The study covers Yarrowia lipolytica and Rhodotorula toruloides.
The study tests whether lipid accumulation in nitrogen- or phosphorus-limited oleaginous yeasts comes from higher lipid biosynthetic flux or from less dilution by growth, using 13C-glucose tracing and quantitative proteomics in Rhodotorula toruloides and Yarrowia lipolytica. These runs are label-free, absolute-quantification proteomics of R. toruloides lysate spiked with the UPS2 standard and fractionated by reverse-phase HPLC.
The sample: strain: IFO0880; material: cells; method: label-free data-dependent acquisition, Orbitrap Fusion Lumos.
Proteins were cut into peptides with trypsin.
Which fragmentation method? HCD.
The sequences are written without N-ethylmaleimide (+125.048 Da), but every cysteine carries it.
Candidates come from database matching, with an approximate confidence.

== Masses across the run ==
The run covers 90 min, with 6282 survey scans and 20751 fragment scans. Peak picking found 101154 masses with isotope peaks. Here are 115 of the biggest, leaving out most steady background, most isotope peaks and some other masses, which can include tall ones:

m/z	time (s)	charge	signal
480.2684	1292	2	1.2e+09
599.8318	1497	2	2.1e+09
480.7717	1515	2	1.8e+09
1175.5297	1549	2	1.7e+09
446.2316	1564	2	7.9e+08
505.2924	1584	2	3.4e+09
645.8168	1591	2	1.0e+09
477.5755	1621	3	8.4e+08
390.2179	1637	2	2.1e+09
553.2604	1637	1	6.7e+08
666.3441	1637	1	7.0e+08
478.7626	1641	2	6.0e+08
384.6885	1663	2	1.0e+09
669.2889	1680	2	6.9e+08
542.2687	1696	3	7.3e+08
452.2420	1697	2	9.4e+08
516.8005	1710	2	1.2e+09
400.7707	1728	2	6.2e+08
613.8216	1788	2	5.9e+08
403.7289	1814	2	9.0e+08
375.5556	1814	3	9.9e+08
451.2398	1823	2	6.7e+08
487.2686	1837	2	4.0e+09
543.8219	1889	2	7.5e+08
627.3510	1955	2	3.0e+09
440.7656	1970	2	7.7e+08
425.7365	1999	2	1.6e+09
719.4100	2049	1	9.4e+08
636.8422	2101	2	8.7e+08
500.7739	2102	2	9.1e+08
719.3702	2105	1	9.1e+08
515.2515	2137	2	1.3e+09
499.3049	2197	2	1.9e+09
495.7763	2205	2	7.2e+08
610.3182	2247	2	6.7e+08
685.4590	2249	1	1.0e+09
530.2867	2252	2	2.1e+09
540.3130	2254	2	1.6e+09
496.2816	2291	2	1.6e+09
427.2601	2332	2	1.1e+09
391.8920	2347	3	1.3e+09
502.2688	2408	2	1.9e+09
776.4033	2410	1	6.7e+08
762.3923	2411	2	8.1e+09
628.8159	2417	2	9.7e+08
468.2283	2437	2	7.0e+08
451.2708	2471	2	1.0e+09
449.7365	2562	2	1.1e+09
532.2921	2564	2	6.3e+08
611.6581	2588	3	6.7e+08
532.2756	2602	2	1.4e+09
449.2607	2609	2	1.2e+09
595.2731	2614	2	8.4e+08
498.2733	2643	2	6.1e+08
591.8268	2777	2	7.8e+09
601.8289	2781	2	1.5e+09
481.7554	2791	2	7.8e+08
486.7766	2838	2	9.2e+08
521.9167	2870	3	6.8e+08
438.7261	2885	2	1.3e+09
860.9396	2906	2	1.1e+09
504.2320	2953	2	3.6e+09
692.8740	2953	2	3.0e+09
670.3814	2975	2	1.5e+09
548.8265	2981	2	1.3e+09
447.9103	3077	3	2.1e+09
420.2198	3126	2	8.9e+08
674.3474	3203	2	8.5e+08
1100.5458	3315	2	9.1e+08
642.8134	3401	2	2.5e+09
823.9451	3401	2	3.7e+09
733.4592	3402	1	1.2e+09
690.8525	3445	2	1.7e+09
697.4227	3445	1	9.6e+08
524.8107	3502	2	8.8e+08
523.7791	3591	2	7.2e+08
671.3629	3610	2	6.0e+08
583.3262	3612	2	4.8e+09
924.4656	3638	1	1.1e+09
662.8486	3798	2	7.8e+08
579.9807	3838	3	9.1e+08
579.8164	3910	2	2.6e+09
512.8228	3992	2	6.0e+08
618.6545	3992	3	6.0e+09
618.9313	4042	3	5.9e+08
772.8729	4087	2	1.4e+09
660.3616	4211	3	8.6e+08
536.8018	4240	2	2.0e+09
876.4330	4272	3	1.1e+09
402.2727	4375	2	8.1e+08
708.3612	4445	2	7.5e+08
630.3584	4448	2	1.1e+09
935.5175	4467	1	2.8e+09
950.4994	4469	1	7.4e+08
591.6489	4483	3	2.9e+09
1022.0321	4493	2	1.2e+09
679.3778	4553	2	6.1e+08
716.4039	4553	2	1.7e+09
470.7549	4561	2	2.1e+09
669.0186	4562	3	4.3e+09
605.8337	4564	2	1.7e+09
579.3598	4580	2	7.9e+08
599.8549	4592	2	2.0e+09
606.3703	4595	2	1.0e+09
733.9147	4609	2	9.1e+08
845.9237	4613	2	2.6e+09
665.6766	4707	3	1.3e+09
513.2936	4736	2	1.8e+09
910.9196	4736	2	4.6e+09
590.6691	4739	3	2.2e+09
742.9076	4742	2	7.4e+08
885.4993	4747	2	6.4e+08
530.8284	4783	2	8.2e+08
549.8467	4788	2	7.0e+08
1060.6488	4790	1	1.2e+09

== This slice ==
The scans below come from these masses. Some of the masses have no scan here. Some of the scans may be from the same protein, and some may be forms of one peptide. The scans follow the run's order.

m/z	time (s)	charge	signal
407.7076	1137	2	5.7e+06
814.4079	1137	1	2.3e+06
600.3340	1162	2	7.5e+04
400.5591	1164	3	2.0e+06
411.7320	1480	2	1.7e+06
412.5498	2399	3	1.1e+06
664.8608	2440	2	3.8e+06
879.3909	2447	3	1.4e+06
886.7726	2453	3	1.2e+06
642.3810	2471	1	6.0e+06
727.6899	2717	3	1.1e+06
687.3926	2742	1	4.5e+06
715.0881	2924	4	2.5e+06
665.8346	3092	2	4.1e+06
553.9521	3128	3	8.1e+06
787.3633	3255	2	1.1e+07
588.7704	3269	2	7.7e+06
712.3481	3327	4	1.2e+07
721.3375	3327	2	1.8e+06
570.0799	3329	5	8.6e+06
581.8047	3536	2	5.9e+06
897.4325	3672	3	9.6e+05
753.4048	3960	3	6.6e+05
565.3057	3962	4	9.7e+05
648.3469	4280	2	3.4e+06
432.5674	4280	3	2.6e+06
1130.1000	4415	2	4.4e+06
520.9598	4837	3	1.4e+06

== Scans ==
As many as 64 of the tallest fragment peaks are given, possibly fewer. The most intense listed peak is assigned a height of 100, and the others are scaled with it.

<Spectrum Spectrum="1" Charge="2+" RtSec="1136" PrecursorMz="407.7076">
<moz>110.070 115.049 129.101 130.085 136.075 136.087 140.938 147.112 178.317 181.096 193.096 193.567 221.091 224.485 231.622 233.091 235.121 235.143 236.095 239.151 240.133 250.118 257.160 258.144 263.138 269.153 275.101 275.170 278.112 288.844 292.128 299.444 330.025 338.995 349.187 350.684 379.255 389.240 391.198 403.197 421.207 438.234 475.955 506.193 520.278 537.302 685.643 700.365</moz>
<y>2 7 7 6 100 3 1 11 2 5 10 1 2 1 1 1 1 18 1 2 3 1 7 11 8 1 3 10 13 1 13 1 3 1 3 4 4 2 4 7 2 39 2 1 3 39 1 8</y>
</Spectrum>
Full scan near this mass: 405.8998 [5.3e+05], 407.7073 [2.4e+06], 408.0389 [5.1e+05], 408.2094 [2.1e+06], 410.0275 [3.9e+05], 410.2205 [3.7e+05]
Possible sequences: {"GGYVYQK": "very high, 99%"}
Fragment annotation: b2 (115.049), y1-H2O (129.101), y1-NH3 (130.085), immonium Y (136.075), y1 (147.112), int GY-CO (193.096), int GY (221.091), int YV-CO (235.143), a3 (250.118), y2-H2O (257.160), y2-NH3 (258.144), int YV (263.138), y4^2 (269.153), y2 (275.170), b3 (278.112), int YQ (292.128), y5^2 (350.684), int VYQ (391.198), y3-NH3 (421.207), y3 (438.234), y4-NH3 (520.278), y4 (537.302), y5 (700.365)

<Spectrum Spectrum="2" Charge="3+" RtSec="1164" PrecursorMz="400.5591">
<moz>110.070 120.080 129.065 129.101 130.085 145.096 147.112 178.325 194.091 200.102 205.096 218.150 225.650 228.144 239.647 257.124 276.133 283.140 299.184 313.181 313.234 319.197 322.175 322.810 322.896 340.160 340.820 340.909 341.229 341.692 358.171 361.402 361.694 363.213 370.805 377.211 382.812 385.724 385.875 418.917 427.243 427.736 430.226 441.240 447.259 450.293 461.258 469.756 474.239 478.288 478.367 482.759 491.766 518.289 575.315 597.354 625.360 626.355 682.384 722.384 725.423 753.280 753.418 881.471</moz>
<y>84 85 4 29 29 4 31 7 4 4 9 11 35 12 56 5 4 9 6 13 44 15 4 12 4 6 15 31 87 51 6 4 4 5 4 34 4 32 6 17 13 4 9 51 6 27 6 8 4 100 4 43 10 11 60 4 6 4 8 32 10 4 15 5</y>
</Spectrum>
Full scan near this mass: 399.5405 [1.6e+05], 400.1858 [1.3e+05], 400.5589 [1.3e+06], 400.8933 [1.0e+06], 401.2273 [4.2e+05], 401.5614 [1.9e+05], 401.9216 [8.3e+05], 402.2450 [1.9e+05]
Possible sequences: {"RAIHFGAQTAK": "very high, 99%"}
Fragment annotation: immonium H (110.070), immonium F (120.080), int GA (129.065), y1-H2O (129.101), y1-NH3 (130.085), y1 (147.112), int AQ (200.102), int FG (205.096), y2 (218.150), b2 (228.144), b4^2 (239.647), int GAQ (257.124), int FGA (276.133), b5^2 (313.181), a3 (313.234), y3 (319.197), b3 (341.229), b6^2 (341.692), int GAQT (358.171), y7^2 (361.694), b7^2 (377.211), y8^2 (430.226), b8^2 (441.240), y4 (447.259), a4 (450.293), b4-NH3 (461.258), b4 (478.288), b9-H2O^2 (482.759), b9^2 (491.766), y5 (518.289), y6 (575.315), b5 (625.360), b6 (682.384), y7 (722.384), a7 (725.423), b7 (753.418), b8 (881.471)

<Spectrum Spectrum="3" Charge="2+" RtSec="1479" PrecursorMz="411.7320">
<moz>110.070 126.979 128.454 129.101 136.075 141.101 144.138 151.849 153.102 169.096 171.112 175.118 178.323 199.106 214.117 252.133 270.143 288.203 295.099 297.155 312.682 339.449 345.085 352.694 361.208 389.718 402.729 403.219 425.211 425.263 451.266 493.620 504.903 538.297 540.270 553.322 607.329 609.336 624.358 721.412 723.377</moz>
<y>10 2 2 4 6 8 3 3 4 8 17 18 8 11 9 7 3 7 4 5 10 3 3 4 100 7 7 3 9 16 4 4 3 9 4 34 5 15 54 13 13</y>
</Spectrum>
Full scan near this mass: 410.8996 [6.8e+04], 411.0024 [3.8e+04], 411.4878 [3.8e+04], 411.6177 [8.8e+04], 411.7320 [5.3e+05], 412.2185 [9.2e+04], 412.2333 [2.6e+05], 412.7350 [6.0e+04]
Possible sequences: {"TPAQHLR": "very high, 99%"}
Fragment annotation: immonium H (110.070), int PA-CO (141.101), int PA (169.096), a2 (171.112), y1 (175.118), b2 (199.106), b3-H2O (252.133), b3 (270.143), y2 (288.203), int PAQ (297.155), y5^2 (312.682), y6-NH3^2 (352.694), y6^2 (361.208), precursor-H2O^2 (402.729), precursor-NH3^2 (403.219), y3 (425.263), y4 (553.322), y5-NH3 (607.329), y5 (624.358), y6 (721.412)

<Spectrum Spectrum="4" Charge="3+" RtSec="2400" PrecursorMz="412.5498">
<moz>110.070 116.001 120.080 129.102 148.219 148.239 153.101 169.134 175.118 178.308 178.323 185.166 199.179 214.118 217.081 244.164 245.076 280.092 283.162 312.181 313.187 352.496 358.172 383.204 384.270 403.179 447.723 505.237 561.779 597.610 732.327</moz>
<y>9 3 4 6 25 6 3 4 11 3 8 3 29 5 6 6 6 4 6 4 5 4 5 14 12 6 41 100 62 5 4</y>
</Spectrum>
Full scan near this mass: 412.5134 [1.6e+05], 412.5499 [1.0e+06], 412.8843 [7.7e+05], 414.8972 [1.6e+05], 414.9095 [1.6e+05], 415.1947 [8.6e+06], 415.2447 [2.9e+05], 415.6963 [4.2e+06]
Possible sequences: {"LLDEAESFRR": "very high, 98%"}
Fragment annotation: immonium F (120.080), y1 (175.118), a2 (199.179), int ES (217.081), int DE (245.076), y4^2 (283.162), y6^2 (383.204), y7^2 (447.723), y8^2 (505.237), y9^2 (561.779)

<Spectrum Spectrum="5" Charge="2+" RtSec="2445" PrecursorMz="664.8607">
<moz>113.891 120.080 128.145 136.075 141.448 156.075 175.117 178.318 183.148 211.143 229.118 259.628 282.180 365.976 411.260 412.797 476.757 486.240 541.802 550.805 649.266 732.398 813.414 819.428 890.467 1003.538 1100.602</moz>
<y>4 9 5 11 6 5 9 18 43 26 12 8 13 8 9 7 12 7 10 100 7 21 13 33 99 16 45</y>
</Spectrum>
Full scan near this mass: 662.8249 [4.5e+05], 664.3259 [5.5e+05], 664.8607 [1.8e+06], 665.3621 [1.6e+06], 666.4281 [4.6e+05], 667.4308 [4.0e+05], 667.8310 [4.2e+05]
Possible sequences: {"VEPIASGTASLQR": "very high, 99%"}
Fragment annotation: y1 (175.117), int PI-CO (183.148), int PI (211.143), b2 (229.118), int PIA (282.180), y11-H2O^2 (541.802), y11^2 (550.805), y7 (732.398), y8 (819.428), y9 (890.467), y11 (1100.602)

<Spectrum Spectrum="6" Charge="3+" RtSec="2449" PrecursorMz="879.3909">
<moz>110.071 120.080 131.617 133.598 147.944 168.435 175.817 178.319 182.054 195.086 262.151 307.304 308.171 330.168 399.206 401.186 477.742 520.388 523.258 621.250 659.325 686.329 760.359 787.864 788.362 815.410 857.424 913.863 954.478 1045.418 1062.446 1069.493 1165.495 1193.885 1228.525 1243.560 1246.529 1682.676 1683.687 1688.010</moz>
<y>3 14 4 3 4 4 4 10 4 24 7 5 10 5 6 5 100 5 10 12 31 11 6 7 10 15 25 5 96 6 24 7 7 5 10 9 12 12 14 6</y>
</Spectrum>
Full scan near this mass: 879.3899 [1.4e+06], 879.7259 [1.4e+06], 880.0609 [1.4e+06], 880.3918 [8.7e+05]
Possible sequences: {"GHLSQYSSSDPSFSSDPPTPYHSR": "very high, 99%"}
Fragment annotation: immonium H (110.071), immonium F (120.080), b2 (195.086), y2 (262.151), b3 (308.171), y5^2 (330.168), y3 (399.206), y8^2 (477.742), b5 (523.258), int PSFSSD (621.250), y5 (659.325), b6 (686.329), y6 (760.359), y14^2 (787.864), y14^2 iso1 (788.362), y7 (857.424), y8 (954.478), b10-NH3 (1045.418), b10 (1062.446), y9 (1069.493), b12-H2O (1228.525), y11 (1243.560), b12 (1246.529), b16 (1682.676), b16 iso1 (1683.687)

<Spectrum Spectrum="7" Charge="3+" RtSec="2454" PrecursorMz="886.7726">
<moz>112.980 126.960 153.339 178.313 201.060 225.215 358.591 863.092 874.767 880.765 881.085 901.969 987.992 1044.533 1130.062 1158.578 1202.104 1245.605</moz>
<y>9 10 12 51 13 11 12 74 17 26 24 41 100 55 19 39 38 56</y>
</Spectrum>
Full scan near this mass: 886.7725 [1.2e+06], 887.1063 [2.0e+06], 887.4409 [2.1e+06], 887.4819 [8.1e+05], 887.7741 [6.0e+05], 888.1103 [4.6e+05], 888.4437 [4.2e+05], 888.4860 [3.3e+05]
Possible sequences: {"APSSGGNLGDTSALSTASAPASSRPATAR": "high, 90%"}
Fragment annotation: y28^3 (863.092), precursor-H2O^3 (880.765), precursor-NH3^3 (881.085), y19^2 (901.969), y21^2 (987.992), y22^2 (1044.533), y24^2 (1130.062), y25^2 (1158.578), y26^2 (1202.104), y27^2 (1245.605)

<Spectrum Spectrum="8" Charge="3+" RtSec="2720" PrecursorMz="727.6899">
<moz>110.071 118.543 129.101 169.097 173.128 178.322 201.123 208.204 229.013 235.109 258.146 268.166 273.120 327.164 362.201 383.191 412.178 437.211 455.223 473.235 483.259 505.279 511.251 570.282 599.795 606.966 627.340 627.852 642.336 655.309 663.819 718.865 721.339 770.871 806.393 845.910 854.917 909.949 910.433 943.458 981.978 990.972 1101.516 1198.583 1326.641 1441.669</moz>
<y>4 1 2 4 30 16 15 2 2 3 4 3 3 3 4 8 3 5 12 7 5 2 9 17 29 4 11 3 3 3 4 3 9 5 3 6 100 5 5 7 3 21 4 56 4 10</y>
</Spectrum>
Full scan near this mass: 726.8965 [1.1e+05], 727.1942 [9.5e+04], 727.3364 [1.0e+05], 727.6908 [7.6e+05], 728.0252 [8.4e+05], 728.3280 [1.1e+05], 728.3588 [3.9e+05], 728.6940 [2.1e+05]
Possible sequences: {"TVGSQPAVDGAPSADSVHGFGPK": "very high, 99%"}
Fragment annotation: immonium H (110.071), y1-H2O (129.101), int PA (169.097), a2 (173.128), b2 (201.123), b3 (258.146), int PAV (268.166), int GSQ (273.120), b4-H2O (327.164), int PAVD (383.191), b5-H2O (455.223), b5 (473.235), y5 (505.279), int PAVDGA (511.251), b6 (570.282), y12^2 (599.795), y6 (642.336), y14-NH3^2 (655.309), y14^2 (663.819), y15^2 (721.339), y16^2 (770.871), y17^2 (806.393), y18-H2O^2 (845.910), y18^2 (854.917), y19-H2O^2 (909.949), y19-NH3^2 (910.433), y9 (943.458), y21^2 (990.972), y12 (1198.583), y14 (1326.641), y15 (1441.669)

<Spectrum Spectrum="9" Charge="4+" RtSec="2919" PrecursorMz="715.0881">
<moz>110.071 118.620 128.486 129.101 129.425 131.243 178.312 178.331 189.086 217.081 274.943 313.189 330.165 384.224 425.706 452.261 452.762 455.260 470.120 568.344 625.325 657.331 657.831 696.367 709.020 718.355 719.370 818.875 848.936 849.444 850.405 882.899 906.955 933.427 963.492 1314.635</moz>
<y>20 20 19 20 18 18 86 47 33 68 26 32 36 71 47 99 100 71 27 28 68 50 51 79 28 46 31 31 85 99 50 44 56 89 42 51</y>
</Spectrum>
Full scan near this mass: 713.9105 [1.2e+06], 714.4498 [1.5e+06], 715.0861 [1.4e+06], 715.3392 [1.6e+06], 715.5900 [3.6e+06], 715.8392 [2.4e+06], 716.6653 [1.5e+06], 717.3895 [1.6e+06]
Possible sequences: {"GRYSSDLAAATGASDADHDSLLGGVHGEK": "low, 60%"}
Fragment annotation: immonium H (110.071), y1-H2O (129.101), b8^2 (425.706), y9^2 (455.260), y16^2 (818.875), b8 (850.405), y18^2 (882.899), y19^2 (933.427)

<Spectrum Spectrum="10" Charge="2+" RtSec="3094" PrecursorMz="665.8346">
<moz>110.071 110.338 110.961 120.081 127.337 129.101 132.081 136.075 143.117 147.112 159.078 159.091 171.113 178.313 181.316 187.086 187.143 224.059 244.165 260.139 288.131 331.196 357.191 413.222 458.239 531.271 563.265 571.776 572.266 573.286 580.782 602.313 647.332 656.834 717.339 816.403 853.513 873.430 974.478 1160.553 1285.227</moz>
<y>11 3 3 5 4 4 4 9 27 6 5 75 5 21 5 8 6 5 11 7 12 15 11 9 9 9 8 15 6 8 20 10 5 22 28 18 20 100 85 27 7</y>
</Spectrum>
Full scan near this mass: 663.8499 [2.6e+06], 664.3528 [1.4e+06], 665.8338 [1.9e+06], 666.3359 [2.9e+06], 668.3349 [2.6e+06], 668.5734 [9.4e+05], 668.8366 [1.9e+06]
Possible sequences: {"GIWTGVDAAQ(deam)SPK": "very high, 98%"}
Fragment annotation: y1-H2O (129.101), a2 (143.117), y1 (147.112), immonium W (159.091), b2 (171.113), y2 (244.165), int WT-CO (260.139), int WT (288.131), y3 (331.196), b3 (357.191), b4 (458.239), y5 (531.271), y11-H2O^2 (571.776), y11-NH3^2 (572.266), y11^2 (580.782), y6 (602.313), precursor-H2O^2 (656.834), y7 (717.339), y8 (816.403), y9 (873.430), y10 (974.478), y11 (1160.553)

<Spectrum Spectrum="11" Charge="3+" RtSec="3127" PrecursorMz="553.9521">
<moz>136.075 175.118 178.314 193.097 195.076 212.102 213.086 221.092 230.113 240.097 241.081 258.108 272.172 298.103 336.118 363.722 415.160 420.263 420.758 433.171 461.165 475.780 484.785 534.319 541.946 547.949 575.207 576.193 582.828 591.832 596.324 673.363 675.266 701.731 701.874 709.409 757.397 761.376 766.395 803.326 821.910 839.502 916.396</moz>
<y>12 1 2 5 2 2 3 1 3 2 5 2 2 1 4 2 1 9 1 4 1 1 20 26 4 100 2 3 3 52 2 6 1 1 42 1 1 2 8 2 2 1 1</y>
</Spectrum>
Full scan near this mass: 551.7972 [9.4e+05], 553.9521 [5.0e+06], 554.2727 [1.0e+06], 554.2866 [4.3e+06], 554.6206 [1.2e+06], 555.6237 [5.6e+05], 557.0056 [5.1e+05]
Possible sequences: {"QEGYDVELLNARPR": "very high, 99%"}
Fragment annotation: immonium Y (136.075), y1 (175.118), int GY-CO (193.097), int GY (221.092), a2 (230.113), b2-H2O (240.097), b2-NH3 (241.081), b2 (258.108), y2 (272.172), b3-NH3 (298.103), int GYD (336.118), y6^2 (363.722), y7^2 (420.263), b4-NH3 (461.165), y8-H2O^2 (475.780), y8^2 (484.785), y9^2 (534.319), precursor-H2O^3 (547.949), b5-H2O (575.207), b5-NH3 (576.193), y10-H2O^2 (582.828), y10^2 (591.832), y5-NH3 (596.324), y11^2 (673.363), b6-NH3 (675.266), y12^2 (701.874), y6-NH3 (709.409), y13-H2O^2 (757.397), y13^2 (766.395), b7-H2O (803.326), b8-H2O (916.396)

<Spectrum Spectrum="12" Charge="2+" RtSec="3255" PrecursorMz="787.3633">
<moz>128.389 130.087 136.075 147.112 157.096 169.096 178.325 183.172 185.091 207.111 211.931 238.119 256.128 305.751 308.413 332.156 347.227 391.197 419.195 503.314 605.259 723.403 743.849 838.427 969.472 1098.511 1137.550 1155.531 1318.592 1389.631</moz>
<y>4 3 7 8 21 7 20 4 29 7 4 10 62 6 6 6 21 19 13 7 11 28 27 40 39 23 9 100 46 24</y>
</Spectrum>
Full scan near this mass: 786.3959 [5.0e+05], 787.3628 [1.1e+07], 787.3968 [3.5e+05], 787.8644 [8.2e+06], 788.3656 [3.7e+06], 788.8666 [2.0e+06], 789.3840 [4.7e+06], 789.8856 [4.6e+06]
Possible sequences: {"SPAYGEMDGYGVSLK": "very high, 99%"}
Fragment annotation: y1-NH3 (130.087), immonium Y (136.075), y1 (147.112), a2 (157.096), int PA (169.096), b2 (185.091), b3-H2O (238.119), b3 (256.128), y3 (347.227), a4 (391.197), b4 (419.195), y5 (503.314), b6 (605.259), y7 (723.403), y14^2 (743.849), y8 (838.427), y9 (969.472), y10 (1098.511), y11 (1155.531), y12 (1318.592), y13 (1389.631)

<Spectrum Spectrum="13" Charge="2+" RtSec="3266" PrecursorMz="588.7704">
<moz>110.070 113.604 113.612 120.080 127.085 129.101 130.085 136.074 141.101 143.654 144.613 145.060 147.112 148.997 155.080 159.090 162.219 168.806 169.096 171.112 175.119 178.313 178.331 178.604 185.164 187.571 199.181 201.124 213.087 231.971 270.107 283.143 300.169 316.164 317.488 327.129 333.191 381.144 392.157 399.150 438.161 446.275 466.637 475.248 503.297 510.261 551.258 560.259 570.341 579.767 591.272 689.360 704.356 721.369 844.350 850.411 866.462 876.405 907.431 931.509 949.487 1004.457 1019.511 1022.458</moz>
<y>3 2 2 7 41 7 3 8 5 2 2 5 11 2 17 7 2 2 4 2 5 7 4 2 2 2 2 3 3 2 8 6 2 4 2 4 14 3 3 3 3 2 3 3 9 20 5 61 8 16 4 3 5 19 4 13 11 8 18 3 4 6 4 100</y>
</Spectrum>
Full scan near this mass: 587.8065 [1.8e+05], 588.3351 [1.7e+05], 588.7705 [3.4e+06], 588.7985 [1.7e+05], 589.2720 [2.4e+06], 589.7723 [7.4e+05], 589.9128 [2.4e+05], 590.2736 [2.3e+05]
Possible sequences: {"GPDGEMSGLWK": "very high, 99%"}
Fragment annotation: a2 (127.085), y1-H2O (129.101), y1-NH3 (130.085), int SG (145.060), y1 (147.112), b2 (155.080), immonium W (159.090), int GL (171.112), int PD (213.087), b3 (270.107), int LW (300.169), y2-NH3 (316.164), b4 (327.129), y2 (333.191), int PDGE (399.150), b5-H2O (438.161), y3 (446.275), y4 (503.297), y10-H2O^2 (551.258), y10^2 (560.259), precursor-H2O^2 (579.767), y6 (721.369), b9 (844.350), y7 (850.411), y8 (907.431), y9-H2O (1004.457), y9 (1022.458)

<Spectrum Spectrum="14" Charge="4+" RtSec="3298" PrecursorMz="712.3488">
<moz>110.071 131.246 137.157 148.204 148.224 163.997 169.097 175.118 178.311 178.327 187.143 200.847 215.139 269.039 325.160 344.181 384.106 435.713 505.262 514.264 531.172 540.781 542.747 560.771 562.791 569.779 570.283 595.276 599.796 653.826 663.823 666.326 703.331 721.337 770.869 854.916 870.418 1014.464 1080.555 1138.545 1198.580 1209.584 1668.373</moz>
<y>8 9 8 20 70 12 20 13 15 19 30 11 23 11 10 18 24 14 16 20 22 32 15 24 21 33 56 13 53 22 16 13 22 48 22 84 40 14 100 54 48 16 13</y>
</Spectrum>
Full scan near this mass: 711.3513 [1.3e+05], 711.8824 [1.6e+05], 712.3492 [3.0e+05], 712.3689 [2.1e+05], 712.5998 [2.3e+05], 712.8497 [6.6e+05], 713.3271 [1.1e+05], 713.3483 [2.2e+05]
Against scan 8, the neutral mass is about 665.32 Da heavier. Recurring here: scan 8's y12, y12^2, y14^2, y15^2, y16^2 and y18^2. Shifted by that mass: scan 8's b5 to 1138.545 (b9 here).
Possible sequences: {"RHWWTVGSQPAVDGAPSADSVHGFGPK": "low, 60%"}
Fragment annotation: immonium H (110.071), int PA (169.097), y11-NH3^2 (542.747), b9-H2O^2 (560.771), b9^2 (569.779), y18^3 (570.283), y12^2 (599.796), b11^2 (653.826), y14^2 (663.823), b4 (666.326), y15^2 (721.337), y16^2 (770.869), y18^2 (854.916), b9 (1138.545), y12 (1198.580)

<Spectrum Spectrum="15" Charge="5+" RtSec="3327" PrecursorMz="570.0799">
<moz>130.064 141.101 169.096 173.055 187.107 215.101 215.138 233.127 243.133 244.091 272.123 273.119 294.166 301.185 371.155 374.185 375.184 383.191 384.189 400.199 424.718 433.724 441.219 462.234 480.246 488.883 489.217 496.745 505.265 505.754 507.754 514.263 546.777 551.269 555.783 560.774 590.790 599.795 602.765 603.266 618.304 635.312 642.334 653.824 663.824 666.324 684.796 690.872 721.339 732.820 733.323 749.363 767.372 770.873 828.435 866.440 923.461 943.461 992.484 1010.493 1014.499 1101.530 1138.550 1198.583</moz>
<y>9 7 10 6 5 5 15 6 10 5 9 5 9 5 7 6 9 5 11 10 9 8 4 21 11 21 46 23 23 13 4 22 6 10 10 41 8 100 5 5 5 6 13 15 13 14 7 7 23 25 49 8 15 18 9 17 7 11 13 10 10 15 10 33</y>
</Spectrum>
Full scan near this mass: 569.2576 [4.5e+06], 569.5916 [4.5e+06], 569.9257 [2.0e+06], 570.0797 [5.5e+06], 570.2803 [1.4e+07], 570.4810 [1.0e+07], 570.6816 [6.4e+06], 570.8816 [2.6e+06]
Compared with scan 8, the neutral mass is about 665.32 Da heavier. Recurring here: scan 8's y6, y9, y12, y12^2, y14^2, y15^2 and y16^2. Moved by the same mass: that scan's b2 to 866.440 (b6 here), b3 to 923.461 (b7 here), b5 to 1138.550 (b9 here).
Possible sequences: {"RHWWTVGSQPAVDGAPSADSVHGFGPK": "very high, 99%"}
Fragment annotation: int PA-CO (141.101), int PA (169.096), int DG (173.055), int SV (187.107), int VD (215.101), int DGA (244.091), int VDG (272.123), int GSQ (273.119), b2 (294.166), y3 (301.185), int PSAD (371.155), b5-H2O^2 (375.184), int PAVD (383.191), b5^2 (384.189), y12^3 (400.199), b6-H2O^2 (424.718), b6^2 (433.724), b7^2 (462.234), b3 (480.246), b8-H2O^2 (496.745), b8^2 (505.754), y10^2 (507.754), y11^2 (551.269), b9-H2O^2 (560.774), y12-H2O^2 (590.790), y12^2 (599.795), b10^2 (618.304), y13^2 (635.312), y6 (642.334), b11^2 (653.824), y14^2 (663.824), b4 (666.324), y15^2 (721.339), b5-H2O (749.363), b5 (767.372), y16^2 (770.873), y8 (828.435), b6 (866.440), b7 (923.461), y9 (943.461), b8-H2O (992.484), b8 (1010.493), y10 (1014.499), y11 (1101.530), b9 (1138.550), y12 (1198.583)

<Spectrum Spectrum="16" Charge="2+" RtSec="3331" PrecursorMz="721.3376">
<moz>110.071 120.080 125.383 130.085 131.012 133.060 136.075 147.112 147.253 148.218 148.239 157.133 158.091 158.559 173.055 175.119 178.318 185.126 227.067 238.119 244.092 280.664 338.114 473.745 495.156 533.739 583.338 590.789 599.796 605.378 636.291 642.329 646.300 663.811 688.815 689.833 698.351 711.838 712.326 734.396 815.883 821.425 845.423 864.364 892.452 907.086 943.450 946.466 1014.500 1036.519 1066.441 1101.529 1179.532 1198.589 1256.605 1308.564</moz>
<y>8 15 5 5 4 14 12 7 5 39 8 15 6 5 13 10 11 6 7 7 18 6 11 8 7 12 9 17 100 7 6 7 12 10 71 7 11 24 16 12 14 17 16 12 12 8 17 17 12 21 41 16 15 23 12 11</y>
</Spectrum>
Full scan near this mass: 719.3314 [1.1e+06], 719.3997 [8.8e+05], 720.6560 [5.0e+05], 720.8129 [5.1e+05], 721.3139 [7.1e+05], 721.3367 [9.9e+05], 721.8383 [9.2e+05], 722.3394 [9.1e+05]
Against scan 8, this peptide measures about 739.39 Da lighter. Shared peaks include that scan's y6, y9, y12 and y12^2.
Possible sequences: {"DGAPSADSVHGFGPK": "very high, 99%"}
Fragment annotation: immonium H (110.071), immonium F (120.080), y1-NH3 (130.085), y1 (147.112), b2 (173.055), b3 (244.092), y12-H2O^2 (590.789), y12^2 (599.796), y6 (642.329), precursor-H2O^2 (712.326), y9 (943.450), y10 (1014.500), y11 (1101.529), y12 (1198.589)

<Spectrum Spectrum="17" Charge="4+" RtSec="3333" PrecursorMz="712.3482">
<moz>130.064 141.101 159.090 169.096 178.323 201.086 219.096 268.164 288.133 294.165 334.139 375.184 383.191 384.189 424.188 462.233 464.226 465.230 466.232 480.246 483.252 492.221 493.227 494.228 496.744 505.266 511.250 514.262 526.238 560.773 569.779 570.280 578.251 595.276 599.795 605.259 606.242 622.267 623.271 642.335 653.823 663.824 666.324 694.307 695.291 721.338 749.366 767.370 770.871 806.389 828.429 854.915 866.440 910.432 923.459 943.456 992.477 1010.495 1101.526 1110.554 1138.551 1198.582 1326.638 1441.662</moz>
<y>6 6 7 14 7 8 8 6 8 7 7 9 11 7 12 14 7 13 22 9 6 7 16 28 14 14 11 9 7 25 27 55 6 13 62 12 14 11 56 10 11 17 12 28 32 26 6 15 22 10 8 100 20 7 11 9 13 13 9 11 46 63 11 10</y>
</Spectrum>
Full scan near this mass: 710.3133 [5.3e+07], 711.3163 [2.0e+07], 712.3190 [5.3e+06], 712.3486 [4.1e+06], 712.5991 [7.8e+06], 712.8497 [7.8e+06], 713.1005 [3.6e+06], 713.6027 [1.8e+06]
The same neutral mass as scan 15, at another charge and at about the same time. The peaks in common include that scan's y8, y9, y11, y12, y12^2, y14^2, y15^2 and y16^2.
Possible sequences: {"RHWWTVGSQPAVDGAPSADSVHGFGPK": "very high, 99%"}
Fragment annotation: int PA-CO (141.101), immonium W (159.090), int PA (169.096), int PAV (268.164), int WT (288.133), b2 (294.165), b5-H2O^2 (375.184), int PAVD (383.191), b5^2 (384.189), b7^2 (462.233), b3 (480.246), b8-H2O^2 (496.744), int PAVDGA (511.250), b9-H2O^2 (560.773), b9^2 (569.779), y18^3 (570.280), y12^2 (599.795), y6 (642.335), b11^2 (653.823), y14^2 (663.824), b4 (666.324), y15^2 (721.338), b5-H2O (749.366), b5 (767.370), y16^2 (770.871), y17^2 (806.389), y8 (828.429), y18^2 (854.915), b6 (866.440), y19-NH3^2 (910.432), b7 (923.459), y9 (943.456), b8-H2O (992.477), b8 (1010.495), y11 (1101.526), a9 (1110.554), b9 (1138.551), y12 (1198.582), y14 (1326.638), y15 (1441.662)

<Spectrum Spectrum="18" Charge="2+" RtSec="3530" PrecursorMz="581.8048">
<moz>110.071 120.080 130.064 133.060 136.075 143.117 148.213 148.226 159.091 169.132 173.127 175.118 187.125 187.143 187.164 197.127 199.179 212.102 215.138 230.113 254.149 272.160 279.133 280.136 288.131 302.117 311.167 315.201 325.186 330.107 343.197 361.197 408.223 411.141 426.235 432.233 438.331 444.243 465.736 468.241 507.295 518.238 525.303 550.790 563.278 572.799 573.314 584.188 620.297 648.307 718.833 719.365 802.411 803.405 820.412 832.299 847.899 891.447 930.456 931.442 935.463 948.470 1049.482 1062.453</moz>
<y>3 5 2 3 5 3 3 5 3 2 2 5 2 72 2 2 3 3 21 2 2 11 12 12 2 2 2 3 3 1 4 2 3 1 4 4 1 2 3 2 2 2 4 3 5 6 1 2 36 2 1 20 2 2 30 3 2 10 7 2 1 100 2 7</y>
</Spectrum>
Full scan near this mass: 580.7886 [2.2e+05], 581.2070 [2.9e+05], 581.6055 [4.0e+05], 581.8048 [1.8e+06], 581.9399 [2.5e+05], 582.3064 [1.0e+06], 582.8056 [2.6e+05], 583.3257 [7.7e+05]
Possible sequences: {"TLGATVGMAWR": "very high, 99%"}
Fragment annotation: immonium W (159.091), y1 (175.118), a2 (187.143), b2-H2O (197.127), int GAT-H2O (212.102), b2 (215.138), int GAT (230.113), b3-H2O (254.149), b3 (272.160), a4 (315.201), b4-H2O (325.186), b4 (343.197), y2 (361.197), b5-H2O (426.235), y3 (432.233), b5 (444.243), y9-H2O^2 (465.736), b6-H2O (525.303), y4 (563.278), precursor-H2O^2 (572.799), y5 (620.297), y6 (719.365), b9 (802.411), y7 (820.412), y8 (891.447), y9-H2O (930.456), y9-NH3 (931.442), y9 (948.470)

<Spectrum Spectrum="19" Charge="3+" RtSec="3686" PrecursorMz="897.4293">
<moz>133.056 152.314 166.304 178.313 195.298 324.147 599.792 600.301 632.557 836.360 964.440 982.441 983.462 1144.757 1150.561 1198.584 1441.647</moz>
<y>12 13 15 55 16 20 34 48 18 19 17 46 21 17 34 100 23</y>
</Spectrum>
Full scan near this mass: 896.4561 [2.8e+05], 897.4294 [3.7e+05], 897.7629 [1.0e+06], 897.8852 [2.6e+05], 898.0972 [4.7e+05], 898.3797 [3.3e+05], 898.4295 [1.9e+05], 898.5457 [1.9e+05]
Compared with scan 15, the neutral mass is about 156.10 Da lighter. The peaks in common include scan 15's y12 and y12^2. Shifted by that mass: that scan's b3 to 324.147 (b2 here), b9 to 982.441 (b8 here).
Possible sequences: {"HWWTVGSQPAVDGAPSADSVHGFGPK": "low, 60%"}
Fragment annotation: b2 (324.147), y12^2 (599.792), b8-H2O (964.440), b8 (982.441), b10 (1150.561), y12 (1198.584), y15 (1441.647)

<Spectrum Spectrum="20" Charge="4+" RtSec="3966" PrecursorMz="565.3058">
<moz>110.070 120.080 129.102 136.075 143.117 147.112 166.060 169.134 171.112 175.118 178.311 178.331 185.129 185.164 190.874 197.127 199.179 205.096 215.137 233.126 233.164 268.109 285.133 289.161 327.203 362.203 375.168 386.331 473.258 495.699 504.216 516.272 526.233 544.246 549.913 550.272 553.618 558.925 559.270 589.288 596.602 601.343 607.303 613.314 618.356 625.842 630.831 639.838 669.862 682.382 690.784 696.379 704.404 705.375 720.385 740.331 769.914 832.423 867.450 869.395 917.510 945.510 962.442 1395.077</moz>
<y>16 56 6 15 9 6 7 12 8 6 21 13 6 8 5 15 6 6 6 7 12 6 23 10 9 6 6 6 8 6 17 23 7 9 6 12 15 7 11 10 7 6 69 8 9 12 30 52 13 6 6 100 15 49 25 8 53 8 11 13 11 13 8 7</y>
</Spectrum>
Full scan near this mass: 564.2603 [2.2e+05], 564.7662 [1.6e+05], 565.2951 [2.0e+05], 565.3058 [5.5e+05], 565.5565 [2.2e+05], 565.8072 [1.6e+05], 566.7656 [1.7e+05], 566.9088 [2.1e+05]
Possible sequences: {"AGLHAGNRPVASFLFLGSTGTGK": "high, 90%"}
Fragment annotation: immonium H (110.070), immonium F (120.080), y1-H2O (129.102), int GL-CO (143.117), y1 (147.112), int PV-CO (169.134), int GL (171.112), int PV (197.127), y4 (362.203), y7-H2O (589.288), y7 (607.303), b13-H2O^2 (630.831), b13^2 (639.838), b14^2 (696.379), y8 (720.385), b15^2 (769.914), y9 (867.450)

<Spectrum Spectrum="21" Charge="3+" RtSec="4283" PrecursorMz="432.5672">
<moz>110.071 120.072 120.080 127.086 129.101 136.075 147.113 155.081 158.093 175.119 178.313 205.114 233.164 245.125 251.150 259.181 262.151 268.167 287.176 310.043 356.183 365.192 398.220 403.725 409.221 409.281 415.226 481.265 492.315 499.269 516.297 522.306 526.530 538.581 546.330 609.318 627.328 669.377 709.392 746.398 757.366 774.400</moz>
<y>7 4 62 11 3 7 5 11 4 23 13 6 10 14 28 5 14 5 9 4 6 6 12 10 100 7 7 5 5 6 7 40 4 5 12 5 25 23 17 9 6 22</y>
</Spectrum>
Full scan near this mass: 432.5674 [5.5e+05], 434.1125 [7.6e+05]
Possible sequences: {"LHFTQFLFSR": "very high, 99%"}
Fragment annotation: immonium H (110.071), immonium F (120.080), y1-NH3 (158.093), y1 (175.119), y3^2 (205.114), y2-NH3 (245.125), b2 (251.150), y2 (262.151), b3 (398.220), y3 (409.221), b4 (499.269), y4 (522.306), b5-H2O (609.318), b5 (627.328), y5 (669.377), a6 (746.398), b6-NH3 (757.366), b6 (774.400)

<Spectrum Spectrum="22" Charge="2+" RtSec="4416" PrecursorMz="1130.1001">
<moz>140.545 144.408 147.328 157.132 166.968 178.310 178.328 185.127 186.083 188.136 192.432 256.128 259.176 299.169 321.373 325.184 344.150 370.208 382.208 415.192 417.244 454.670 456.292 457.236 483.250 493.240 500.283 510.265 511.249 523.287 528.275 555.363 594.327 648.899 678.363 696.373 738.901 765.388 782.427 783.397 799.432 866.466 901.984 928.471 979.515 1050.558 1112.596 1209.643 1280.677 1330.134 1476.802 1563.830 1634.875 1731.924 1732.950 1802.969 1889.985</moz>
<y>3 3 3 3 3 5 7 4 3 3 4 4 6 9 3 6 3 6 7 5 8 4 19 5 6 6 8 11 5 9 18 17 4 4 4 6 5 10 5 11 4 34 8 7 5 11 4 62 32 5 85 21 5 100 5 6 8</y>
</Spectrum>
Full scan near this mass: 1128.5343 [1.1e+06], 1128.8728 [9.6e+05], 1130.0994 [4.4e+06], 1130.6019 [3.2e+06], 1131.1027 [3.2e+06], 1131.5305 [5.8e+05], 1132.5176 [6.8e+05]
Possible sequences: {"ALGQSAPASPVAPAIEEDVPLRA": "very high, 99%"}
Fragment annotation: a2 (157.132), b2 (185.127), int SAP (256.128), int LGQ (299.169), b4 (370.208), y4 (456.292), b5 (457.236), a6 (500.283), b6-H2O (510.265), b6-NH3 (511.249), int PASPVA (523.287), b6 (528.275), y5 (555.363), b8-H2O (678.363), b8 (696.373), y14^2 (738.901), b9-H2O (765.388), y15^2 (782.427), b9 (783.397), y7 (799.432), y17^2 (866.466), y18^2 (901.984), y8 (928.471), b11 (979.515), b12 (1050.558), y10 (1112.596), y11 (1209.643), y12 (1280.677), y14 (1476.802), y15 (1563.830), y16 (1634.875), y17 (1731.924), y18 (1802.969), y19 (1889.985)

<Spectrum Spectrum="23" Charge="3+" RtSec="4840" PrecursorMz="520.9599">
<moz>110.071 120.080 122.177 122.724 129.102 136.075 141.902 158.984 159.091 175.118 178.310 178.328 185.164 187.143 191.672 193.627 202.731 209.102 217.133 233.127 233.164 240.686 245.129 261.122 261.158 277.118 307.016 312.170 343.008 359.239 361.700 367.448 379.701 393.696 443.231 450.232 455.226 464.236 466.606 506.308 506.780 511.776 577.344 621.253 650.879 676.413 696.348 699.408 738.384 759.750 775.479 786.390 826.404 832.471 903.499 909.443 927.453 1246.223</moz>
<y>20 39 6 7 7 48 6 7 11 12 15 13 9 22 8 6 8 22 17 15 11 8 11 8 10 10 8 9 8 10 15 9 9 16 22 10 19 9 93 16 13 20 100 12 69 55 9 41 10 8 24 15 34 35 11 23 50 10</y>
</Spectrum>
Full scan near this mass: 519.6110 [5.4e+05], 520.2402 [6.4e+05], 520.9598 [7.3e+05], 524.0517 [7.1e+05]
Possible sequences: {"YPFLAGHVVAFLAR": "very high, 99%"}
Fragment annotation: immonium H (110.071), immonium F (120.080), immonium Y (136.075), y1 (175.118), int PF-CO (217.133), a2 (233.127), int FL-CO (233.164), int PF (245.129), b2 (261.122), int FL (261.158), y3 (359.239), b7^2 (393.696), b8^2 (443.231), y13^3 (466.606), y4 (506.308), y5 (577.344), y12^2 (650.879), y6 (676.413), y13^2 (699.408), y7 (775.479), b7 (786.390)

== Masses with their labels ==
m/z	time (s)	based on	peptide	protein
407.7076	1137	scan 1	GGYVYQK	BY PROTMAP: gi|647401616|emb|CDR47978.1| RHTO0S15e04522g1_1 [Rhodosporidium toruloides] (A0A0K3CLL9)
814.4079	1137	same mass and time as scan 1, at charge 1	GGYVYQK	BY PROTMAP: gi|647401616|emb|CDR47978.1| RHTO0S15e04522g1_1 [Rhodosporidium toruloides] (A0A0K3CLL9)
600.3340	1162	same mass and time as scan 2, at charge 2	RAIHFGAQTAK	BY PROTMAP: gi|342319657|gb|EGU11604.1| Asparagine synthase [Rhodotorula glutinis ATCC 204091] (A0A0K3CFX4)
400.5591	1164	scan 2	RAIHFGAQTAK	BY PROTMAP: gi|342319657|gb|EGU11604.1| Asparagine synthase [Rhodotorula glutinis ATCC 204091] (A0A0K3CFX4)
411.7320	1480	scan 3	TPAQHLR	Adenylate kinase (A0A0K3CHK1)
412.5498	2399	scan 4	LLDEAESFRR	Proteophosphoglycan 5 (A0A0K3CT12)
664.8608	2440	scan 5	VEPIASGTASLQR	Proteophosphoglycan 5 (A0A0K3CT12)
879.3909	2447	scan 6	GHLSQYSSSDPSFSSDPPTPYHSR	BY PROTMAP: gi|342319657|gb|EGU11604.1| Asparagine synthase [Rhodotorula glutinis ATCC 204091] (A0A0K3CFX4)
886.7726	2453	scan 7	APSSGGNLGDTSALSTASAPASSRPATAR	BY PROTMAP: gi|342319657|gb|EGU11604.1| Asparagine synthase [Rhodotorula glutinis ATCC 204091] (A0A0K3CFX4)
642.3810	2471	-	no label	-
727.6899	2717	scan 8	TVGSQPAVDGAPSADSVHGFGPK	BY PROTMAP: gi|647401616|emb|CDR47978.1| RHTO0S15e04522g1_1 [Rhodosporidium toruloides] (A0A0K3CLL9)
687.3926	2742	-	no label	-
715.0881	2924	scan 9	GRYSSDLAAATGASDADHDSLLGGVHGEK (uncertain)	Uncharacterized protein (A0A0K3CN05), if the peptide is right
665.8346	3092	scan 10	GIWTGVDAAQ(deam)SPK	Adenylate kinase (A0A0K3CHK1)
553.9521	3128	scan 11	QEGYDVELLNARPR	Uncharacterized protein (A0A0K3CN05)
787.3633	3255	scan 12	SPAYGEMDGYGVSLK	BY PROTMAP: gi|647401616|emb|CDR47978.1| RHTO0S15e04522g1_1 [Rhodosporidium toruloides] (A0A0K3CLL9)
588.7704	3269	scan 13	GPDGEMSGLWK	FGENESH: predicted gene_6.220 protein (A0A0K3CFU1)
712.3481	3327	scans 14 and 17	RHWWTVGSQPAVDGAPSADSVHGFGPK	BY PROTMAP: gi|647401616|emb|CDR47978.1| RHTO0S15e04522g1_1 [Rhodosporidium toruloides] (A0A0K3CLL9)
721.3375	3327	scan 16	DGAPSADSVHGFGPK	BY PROTMAP: gi|647401616|emb|CDR47978.1| RHTO0S15e04522g1_1 [Rhodosporidium toruloides] (A0A0K3CLL9)
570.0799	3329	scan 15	RHWWTVGSQPAVDGAPSADSVHGFGPK	BY PROTMAP: gi|647401616|emb|CDR47978.1| RHTO0S15e04522g1_1 [Rhodosporidium toruloides] (A0A0K3CLL9)
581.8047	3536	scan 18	TLGATVGMAWR	FGENESH: predicted gene_6.220 protein (A0A0K3CFU1)
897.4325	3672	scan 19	HWWTVGSQPAVDGAPSADSVHGFGPK (uncertain)	BY PROTMAP: gi|647401616|emb|CDR47978.1| RHTO0S15e04522g1_1 [Rhodosporidium toruloides] (A0A0K3CLL9), if the peptide is right
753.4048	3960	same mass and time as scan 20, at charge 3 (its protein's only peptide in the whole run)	AGLHAGNRPVASFLFLGSTGTGK	BY PROTMAP: gi|472585379|gb|EMS22933.1| heat shock protein/chaperonin [Rhodosporidium toruloides NP11] gi|647399511|emb|CDR44349.1| RHTO0S09e02938g1_1 [Rhodosporidium toruloides] (A0A0K3CMG5) (rests on one peptide)
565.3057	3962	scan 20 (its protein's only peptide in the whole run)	AGLHAGNRPVASFLFLGSTGTGK	BY PROTMAP: gi|472585379|gb|EMS22933.1| heat shock protein/chaperonin [Rhodosporidium toruloides NP11] gi|647399511|emb|CDR44349.1| RHTO0S09e02938g1_1 [Rhodosporidium toruloides] (A0A0K3CMG5) (rests on one peptide)
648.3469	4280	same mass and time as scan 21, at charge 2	LHFTQFLFSR	FGENESH: predicted gene_6.220 protein (A0A0K3CFU1)
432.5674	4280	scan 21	LHFTQFLFSR	FGENESH: predicted gene_6.220 protein (A0A0K3CFU1)
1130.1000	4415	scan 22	ALGQSAPASPVAPAIEEDVPLRA	FGENESH: predicted gene_6.220 protein (A0A0K3CFU1)
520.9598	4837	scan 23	YPFLAGHVVAFLAR	BY PROTMAP: gi|342319657|gb|EGU11604.1| Asparagine synthase [Rhodotorula glutinis ATCC 204091] (A0A0K3CFX4)

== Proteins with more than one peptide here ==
- Scans 1, 8, 12, 15, 16 and 17: 5 peptides of BY PROTMAP: gi|647401616|emb|CDR47978.1| RHTO0S15e04522g1_1 [Rhodosporidium toruloides] (FGENESH: predicted gene_7.352, A0A0K3CLL9). These scans cover residues 371-385 and 444-477 of its 633 residues. Scans 14 and 19 may belong here too.
- Scans 2, 6, 7 and 23: 4 peptides of BY PROTMAP: gi|342319657|gb|EGU11604.1| Asparagine synthase [Rhodotorula glutinis ATCC 204091] (FGENESH: predicted gene_6.255, A0A0K3CFX4). These scans cover residues 517-540, 651-664, 703-713 and 1410-1438 of its 1675 residues.
- Scans 3 and 10: 2 peptides of Adenylate kinase (FGENESH: predicted gene_7.363, A0A0K3CHK1). These scans cover residues 668-674 and 863-875 of its 891 residues.
- Scans 4 and 5: 2 peptides of Proteophosphoglycan 5 (FGENESH: predicted gene_13.32, A0A0K3CT12). These scans cover residues 759-781 of its 1859 residues.
- Scans 13, 18, 21 and 22: 4 peptides of FGENESH: predicted gene_6.220 protein (FGENESH: predicted gene_6.220, A0A0K3CFU1). These scans cover residues 164-173, 204-214, 226-236 and 279-301 of its 305 residues.